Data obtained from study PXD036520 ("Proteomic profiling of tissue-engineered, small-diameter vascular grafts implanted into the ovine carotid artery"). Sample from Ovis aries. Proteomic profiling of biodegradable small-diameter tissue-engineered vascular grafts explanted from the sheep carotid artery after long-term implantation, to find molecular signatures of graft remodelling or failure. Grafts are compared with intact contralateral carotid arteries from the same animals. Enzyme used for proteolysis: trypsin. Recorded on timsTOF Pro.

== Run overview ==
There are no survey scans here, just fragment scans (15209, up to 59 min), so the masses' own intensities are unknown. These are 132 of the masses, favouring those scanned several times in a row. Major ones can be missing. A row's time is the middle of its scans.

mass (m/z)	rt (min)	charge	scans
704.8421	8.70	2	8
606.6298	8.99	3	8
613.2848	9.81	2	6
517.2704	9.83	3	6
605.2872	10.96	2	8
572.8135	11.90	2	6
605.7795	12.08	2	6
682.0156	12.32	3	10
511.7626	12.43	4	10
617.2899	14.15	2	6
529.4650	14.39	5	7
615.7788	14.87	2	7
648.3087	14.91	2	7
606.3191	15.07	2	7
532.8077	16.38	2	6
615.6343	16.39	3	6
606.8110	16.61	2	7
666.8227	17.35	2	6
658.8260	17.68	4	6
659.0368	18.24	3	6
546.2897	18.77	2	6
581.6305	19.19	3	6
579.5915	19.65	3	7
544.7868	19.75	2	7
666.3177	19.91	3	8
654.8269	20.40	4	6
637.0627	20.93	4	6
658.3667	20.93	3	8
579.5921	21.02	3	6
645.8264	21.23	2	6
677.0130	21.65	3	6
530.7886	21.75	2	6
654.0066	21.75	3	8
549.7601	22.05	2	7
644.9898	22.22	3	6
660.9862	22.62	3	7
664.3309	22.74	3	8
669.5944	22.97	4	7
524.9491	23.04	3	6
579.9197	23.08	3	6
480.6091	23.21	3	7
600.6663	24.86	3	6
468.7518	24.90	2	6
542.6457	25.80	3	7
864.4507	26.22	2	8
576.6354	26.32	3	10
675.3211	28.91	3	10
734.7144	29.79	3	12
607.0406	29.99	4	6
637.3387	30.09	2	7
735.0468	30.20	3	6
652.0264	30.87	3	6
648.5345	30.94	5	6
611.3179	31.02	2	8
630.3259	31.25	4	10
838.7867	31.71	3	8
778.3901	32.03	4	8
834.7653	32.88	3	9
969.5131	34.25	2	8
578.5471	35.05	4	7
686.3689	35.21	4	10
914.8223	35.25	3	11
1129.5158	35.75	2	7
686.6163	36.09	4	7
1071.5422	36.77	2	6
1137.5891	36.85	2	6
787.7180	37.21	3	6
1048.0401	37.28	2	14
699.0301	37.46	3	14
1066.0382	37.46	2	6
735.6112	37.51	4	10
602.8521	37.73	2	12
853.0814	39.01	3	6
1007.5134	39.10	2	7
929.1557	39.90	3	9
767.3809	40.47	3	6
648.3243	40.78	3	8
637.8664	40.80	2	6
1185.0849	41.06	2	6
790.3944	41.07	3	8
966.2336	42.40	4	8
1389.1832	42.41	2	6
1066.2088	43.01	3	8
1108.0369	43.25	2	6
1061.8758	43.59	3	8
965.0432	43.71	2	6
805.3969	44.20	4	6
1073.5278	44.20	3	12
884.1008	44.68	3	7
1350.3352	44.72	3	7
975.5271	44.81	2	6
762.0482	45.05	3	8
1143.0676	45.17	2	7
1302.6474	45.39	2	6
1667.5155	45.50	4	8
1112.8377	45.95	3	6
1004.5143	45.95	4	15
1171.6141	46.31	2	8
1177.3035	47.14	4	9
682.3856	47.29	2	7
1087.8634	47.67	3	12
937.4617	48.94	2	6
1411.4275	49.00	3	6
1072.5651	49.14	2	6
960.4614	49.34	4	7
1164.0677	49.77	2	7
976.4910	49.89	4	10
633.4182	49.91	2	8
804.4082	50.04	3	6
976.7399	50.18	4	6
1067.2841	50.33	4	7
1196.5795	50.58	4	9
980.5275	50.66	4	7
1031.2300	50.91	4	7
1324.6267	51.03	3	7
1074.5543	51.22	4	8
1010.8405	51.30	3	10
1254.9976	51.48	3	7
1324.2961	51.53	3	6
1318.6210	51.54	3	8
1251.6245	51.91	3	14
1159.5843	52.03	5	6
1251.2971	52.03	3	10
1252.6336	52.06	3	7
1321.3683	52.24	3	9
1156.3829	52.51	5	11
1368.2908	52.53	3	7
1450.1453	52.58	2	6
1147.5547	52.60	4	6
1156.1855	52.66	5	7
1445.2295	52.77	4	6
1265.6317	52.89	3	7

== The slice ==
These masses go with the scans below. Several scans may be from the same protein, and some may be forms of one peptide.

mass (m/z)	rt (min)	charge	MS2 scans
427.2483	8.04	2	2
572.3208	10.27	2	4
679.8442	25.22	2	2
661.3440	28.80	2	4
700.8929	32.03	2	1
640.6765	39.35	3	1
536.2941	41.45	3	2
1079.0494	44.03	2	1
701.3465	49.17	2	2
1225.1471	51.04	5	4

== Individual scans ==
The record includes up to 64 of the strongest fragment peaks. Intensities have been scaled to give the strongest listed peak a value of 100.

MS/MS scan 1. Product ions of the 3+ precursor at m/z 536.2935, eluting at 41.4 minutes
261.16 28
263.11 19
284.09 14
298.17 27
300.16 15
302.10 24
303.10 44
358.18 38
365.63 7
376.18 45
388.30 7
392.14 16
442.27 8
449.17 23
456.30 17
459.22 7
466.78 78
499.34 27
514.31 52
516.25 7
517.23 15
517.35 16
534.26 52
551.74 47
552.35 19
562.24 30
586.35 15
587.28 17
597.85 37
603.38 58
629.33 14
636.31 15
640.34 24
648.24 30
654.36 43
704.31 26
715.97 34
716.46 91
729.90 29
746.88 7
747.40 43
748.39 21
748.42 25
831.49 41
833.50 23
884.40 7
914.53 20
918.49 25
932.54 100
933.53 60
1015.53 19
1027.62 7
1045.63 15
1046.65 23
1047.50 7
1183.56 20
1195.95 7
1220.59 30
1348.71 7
What each peak is:
284.09: int(GED-18)
300.16: b3
302.10: int(GED)
388.30: y3
449.17: int(GEDF)
466.78: y8(2+)
514.31: y9-18(2+)
534.26: a5
562.24: b5
586.35: y5-17
603.38: y5
654.36: y11(2+)
716.46: y6
747.40: y13(2+)
831.49: y7
914.53: y8-18
932.54: y8
1027.62: y9-18
1045.63: y9
Peptide call: IGEDFLTDLSQLKK
Posterior probability: 0.99

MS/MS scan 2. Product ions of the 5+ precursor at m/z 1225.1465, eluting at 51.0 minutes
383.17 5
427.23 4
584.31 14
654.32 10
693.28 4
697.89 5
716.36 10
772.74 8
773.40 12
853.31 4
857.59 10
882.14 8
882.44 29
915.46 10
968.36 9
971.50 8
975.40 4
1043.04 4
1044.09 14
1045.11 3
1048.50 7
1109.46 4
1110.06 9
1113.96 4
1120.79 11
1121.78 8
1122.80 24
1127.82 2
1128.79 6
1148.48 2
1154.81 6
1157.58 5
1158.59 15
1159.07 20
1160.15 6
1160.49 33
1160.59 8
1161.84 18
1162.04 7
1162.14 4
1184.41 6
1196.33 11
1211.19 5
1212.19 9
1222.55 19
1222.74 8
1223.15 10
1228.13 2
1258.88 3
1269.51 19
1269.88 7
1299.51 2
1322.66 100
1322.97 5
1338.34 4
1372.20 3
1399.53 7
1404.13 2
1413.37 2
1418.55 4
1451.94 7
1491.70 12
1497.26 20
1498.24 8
What each peak is: none made
Peptide call: no confident match

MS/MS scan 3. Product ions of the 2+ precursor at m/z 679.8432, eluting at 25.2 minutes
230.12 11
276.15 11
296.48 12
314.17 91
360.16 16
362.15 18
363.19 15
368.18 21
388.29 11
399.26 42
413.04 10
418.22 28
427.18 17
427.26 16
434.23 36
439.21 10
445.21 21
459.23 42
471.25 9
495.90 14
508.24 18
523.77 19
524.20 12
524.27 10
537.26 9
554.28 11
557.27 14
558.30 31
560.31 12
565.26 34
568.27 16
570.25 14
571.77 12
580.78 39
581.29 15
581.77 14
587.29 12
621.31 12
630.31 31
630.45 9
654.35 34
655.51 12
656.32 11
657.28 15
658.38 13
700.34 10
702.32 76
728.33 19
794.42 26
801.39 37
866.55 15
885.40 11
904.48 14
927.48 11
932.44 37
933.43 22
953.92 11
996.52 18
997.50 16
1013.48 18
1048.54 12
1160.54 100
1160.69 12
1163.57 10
What each peak is:
276.15: y2
314.17: b3
360.16: int(DLM)
363.19: y3
399.26: a4
427.18: int(HMAS)
427.26: b4
434.23: y4
439.21: int(VHMA)
459.23: int(VDLM)
558.30: b5
565.26: y5
571.77: y10-18(2+)
580.78: y10(2+)
621.31: y11-18(2+)
630.31: y11(2+)
702.32: y6
794.42: b7
801.39: y7
932.44: y8
996.52: b9
1160.54: y10
Peptide call: VVDLMVHMASKE
Posterior probability: 0.99

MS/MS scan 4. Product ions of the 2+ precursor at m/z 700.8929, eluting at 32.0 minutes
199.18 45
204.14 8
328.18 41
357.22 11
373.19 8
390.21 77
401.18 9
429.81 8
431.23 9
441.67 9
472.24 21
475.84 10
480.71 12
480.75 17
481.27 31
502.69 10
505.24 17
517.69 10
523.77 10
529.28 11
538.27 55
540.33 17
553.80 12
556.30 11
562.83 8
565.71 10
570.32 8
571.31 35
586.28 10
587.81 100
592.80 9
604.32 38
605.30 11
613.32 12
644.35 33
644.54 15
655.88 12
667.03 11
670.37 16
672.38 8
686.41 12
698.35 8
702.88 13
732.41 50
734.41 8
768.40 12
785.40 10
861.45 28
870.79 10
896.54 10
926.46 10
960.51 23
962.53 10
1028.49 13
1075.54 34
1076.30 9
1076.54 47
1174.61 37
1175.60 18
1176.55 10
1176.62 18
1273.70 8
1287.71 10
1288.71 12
What each peak is:
199.18: a2
204.14: y2
328.18: int(LVD)
357.22: int(VEK)
373.19: y3-17
390.21: y3
401.18: int(VDW)
431.23: y7(2+)
472.24: int(DVEK)
505.24: y4
529.28: y9-18(2+)
538.27: y9(2+)
540.33: b5
587.81: y10(2+)
604.32: y5
644.35: y11(2+)
732.41: y6
861.45: y7
896.54: b8
960.51: y8
1075.54: y9
1174.61: y10
1287.71: y11
1288.71: y11 M+1
Peptide call: ILVDVEKVDWGK
Posterior probability: 0.99

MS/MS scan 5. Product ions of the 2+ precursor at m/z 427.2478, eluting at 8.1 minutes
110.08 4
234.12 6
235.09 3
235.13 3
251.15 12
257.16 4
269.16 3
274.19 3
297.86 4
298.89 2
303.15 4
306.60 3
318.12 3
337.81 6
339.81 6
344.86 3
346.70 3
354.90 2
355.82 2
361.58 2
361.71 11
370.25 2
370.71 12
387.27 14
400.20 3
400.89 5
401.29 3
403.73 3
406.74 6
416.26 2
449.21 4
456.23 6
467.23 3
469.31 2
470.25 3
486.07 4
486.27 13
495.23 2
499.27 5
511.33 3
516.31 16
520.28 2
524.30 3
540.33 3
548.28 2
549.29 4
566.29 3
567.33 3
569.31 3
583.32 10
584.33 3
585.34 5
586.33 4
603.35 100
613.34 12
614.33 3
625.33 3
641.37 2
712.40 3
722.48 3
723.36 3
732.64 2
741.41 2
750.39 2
What each peak is:
234.12: b4(2+)
251.15: b2
257.16: y2-17
274.19: y2
361.71: y6-18(2+)
370.25: y3-17
370.71: y6(2+)
387.27: y3
449.21: b4-18
467.23: b4
516.31: y4
585.34: y5-18
586.33: y5-17
603.35: y5
Peptide call: IHSEIVR
Posterior probability: 0.99

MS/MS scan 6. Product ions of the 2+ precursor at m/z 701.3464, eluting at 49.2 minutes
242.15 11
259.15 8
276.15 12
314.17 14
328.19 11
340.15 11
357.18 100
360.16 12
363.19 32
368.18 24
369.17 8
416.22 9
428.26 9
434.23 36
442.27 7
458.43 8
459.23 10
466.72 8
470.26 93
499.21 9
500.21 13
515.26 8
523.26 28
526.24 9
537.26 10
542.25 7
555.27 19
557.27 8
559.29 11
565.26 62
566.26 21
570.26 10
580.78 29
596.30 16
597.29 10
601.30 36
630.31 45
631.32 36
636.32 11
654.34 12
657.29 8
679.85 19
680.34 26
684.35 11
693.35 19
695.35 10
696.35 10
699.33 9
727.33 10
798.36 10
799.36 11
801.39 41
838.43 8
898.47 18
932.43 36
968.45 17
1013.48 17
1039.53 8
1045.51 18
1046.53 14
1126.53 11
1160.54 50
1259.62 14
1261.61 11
Relative to scan 3, this peptide measures about 43.01 Da heavier. The peaks in common include scan 3's y3, y4, y5, y7, y8, y10, y10(2+) and y11(2+). Shifted by that mass: scan 3's b3 to 357.18, b4 to 470.26, b5 to 601.30.
What each peak is:
242.15: b2
276.15: y2
328.19: int(VDL)
357.18: b3
360.16: int(DLM)
363.19: y3
368.18: int(MVH)
416.22: y4-18
434.23: y4
442.27: a4
459.23: int(VDLM)
466.72: y8(2+)
470.26: b4
499.21: int(MVHM)
523.26: y9(2+)
565.26: y5
580.78: y10(2+)
601.30: b5
630.31: y11(2+)
801.39: y7
932.43: y8
968.45: b8
1045.51: y9
1126.53: b10
1160.54: y10
1259.62: y11
Peptide call: (carb)-VVDLMVHMASKE
Posterior probability: 0.90

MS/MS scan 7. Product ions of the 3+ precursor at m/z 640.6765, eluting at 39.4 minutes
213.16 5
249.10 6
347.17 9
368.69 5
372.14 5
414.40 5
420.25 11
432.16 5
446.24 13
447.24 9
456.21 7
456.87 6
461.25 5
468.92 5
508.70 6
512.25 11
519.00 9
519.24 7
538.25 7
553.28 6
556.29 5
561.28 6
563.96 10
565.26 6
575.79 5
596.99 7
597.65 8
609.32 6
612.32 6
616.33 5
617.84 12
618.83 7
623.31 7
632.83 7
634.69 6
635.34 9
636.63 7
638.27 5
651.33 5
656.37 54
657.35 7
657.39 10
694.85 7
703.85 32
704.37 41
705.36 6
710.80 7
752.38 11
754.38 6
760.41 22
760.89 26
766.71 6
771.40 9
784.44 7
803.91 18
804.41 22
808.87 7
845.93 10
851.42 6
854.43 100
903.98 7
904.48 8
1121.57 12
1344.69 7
What each peak is:
213.16: b2
347.17: y3
446.24: y4
561.28: y10(2+)
609.32: y11-17(2+)
617.84: y11(2+)
632.83: b12(2+)
634.69: precursor-18(3+)
656.37: y6
694.85: y13-18(2+)
703.85: y13(2+)
754.38: y7-17
760.41: y14(2+)
771.40: y7
803.91: y15(2+)
804.41: y15(2+) M+1
845.93: y16-17(2+)
854.43: y16(2+)
903.98: y17(2+)
904.48: y17(2+) M+1
1121.57: y10
1344.69: b13-17
Peptide call: LVTSIGDIVNHDPIVGDR
Posterior probability: 0.99

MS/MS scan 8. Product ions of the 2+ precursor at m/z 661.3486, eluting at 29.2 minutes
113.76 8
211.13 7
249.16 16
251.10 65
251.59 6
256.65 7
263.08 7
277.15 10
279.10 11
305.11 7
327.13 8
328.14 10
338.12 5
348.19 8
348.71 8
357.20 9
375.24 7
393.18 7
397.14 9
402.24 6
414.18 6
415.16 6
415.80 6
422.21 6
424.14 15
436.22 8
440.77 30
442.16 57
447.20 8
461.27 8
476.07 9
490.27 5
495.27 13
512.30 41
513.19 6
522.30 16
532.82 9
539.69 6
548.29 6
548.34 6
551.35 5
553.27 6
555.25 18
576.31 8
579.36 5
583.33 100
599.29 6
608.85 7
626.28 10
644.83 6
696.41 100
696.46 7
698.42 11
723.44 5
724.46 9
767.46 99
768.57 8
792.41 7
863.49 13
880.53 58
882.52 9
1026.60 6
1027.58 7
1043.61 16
What each peak is:
251.10: a2
277.15: int(YL)
279.10: b2
327.13: int(YY)
348.19: int(YLA)
348.71: y6(2+)
375.24: y3
424.14: b3-18
440.77: y8(2+)
442.16: b3
495.27: y4-17
512.30: y4
522.30: y9(2+)
555.25: b4
583.33: y5
626.28: b5
696.41: y6
767.46: y7
792.41: b7-18
880.53: y8
1043.61: y9
Peptide call: DYYLALAHTVR
Posterior probability: 0.99

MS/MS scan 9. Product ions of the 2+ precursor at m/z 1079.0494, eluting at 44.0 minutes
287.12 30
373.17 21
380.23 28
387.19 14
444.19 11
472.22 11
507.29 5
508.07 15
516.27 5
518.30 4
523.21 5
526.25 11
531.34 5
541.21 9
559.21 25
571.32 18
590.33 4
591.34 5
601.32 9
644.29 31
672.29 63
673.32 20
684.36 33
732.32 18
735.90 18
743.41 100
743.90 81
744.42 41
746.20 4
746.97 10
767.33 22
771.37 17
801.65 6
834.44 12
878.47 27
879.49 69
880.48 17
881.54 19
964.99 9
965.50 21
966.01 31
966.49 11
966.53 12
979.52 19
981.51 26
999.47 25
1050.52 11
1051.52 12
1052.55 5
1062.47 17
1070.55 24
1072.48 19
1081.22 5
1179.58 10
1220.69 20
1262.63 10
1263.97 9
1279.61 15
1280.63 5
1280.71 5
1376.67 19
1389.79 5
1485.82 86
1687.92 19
What each peak is:
387.19: y3
444.19: int(WGAE)
472.22: b4
507.29: int(PPALQ)
672.29: b6
684.36: y6
743.41: y14(2+)
834.44: y16-18(2+)
878.47: y8
964.99: y18(2+)
979.52: y9
1050.52: b10
1051.52: b10 M+1
1070.55: precursor-17(2+)
1220.69: y11
1262.63: b12-17
1279.61: b12
1376.67: b13
1485.82: y14
Peptide call: DIWGAEPPALQTPPPSLPRD
Posterior probability: 0.99

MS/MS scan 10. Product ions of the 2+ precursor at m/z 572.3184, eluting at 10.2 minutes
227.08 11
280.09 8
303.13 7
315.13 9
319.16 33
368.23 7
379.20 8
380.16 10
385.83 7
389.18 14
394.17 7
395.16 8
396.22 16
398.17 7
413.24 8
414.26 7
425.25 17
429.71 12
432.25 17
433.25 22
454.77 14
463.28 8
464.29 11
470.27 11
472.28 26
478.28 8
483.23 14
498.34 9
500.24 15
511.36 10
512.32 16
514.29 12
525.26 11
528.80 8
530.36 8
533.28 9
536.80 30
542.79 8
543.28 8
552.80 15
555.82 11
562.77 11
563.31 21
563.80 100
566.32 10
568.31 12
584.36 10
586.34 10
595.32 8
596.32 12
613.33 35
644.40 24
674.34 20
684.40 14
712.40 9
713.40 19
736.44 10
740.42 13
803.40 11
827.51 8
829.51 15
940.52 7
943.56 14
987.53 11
What each peak is:
315.13: b3
319.16: y3
413.24: b8(2+)
432.25: y4
472.28: y9(2+)
483.23: b5-17
500.24: b5
514.29: y5-17
536.80: y10(2+)
563.31: precursor-18(2+)
563.80: precursor-17(2+)
595.32: b6-18
613.33: b6
644.40: y6
684.40: a7
712.40: b7
829.51: y8
940.52: b9
943.56: y9
Peptide call: AENGKLVIN(deam)GK
Posterior probability: 0.95

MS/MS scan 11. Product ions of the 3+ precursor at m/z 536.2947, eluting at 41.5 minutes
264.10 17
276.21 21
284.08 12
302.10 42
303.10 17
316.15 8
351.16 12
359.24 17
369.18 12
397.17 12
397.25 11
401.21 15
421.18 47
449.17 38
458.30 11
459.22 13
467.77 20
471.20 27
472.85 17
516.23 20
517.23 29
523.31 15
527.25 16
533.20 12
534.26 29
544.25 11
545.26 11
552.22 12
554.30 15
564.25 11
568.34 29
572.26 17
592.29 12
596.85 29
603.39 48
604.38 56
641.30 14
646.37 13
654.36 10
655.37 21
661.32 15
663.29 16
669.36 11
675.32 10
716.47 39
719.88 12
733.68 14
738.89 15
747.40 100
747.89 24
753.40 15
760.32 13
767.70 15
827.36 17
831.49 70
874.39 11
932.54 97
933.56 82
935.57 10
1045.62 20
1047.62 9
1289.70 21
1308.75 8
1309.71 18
Same precursor as scan 1 and at about the same time. Shared peaks include that scan's y5, y6, y7, y8, y9, y11(2+) and y13(2+).
What each peak is:
316.15: int(DLS)
397.17: b4-18
523.31: y9(2+)
596.85: y10(2+)
603.39: y5
654.36: y11(2+)
675.32: b6
716.47: y6
738.89: y13-17(2+)
747.40: y13(2+)
831.49: y7
932.54: y8
1045.62: y9
1289.70: y11-18
Peptide call: IGEDFLTDLSQLKK
Posterior probability: 0.99

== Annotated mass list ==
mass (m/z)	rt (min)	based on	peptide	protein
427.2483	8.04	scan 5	IHSEIVR	PYGB
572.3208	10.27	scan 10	AENGKLVIN(deam)GK	GAPDH
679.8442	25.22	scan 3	VVDLMVHMASKE	GAPDH
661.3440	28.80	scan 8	DYYLALAHTVR	PYGB
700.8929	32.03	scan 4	ILVDVEKVDWGK	PYGB
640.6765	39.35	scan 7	LVTSIGDIVNHDPIVGDR	PYGB
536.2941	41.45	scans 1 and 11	IGEDFLTDLSQLKK	PYGB
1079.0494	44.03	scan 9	DIWGAEPPALQTPPPSLPRD	PYGB
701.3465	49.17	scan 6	(carb)-VVDLMVHMASKE	GAPDH
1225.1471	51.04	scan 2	not assigned	-

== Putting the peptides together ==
- Scans 1, 4, 5, 7, 8, 9 and 11: 6 peptides of Glycogen phosphorylase, brain form (PYGB, Q5MIB6). These scans cover residues 51-61, 353-364, 459-465, 508-521, 623-640 and 824-843 of its 843 residues.
- Scans 3, 6 and 10: 2 peptides of Glyceraldehyde-3-phosphate dehydrogenase (GAPDH, Q28554). These scans cover residues 49-59 and 311-322 of its 322 residues.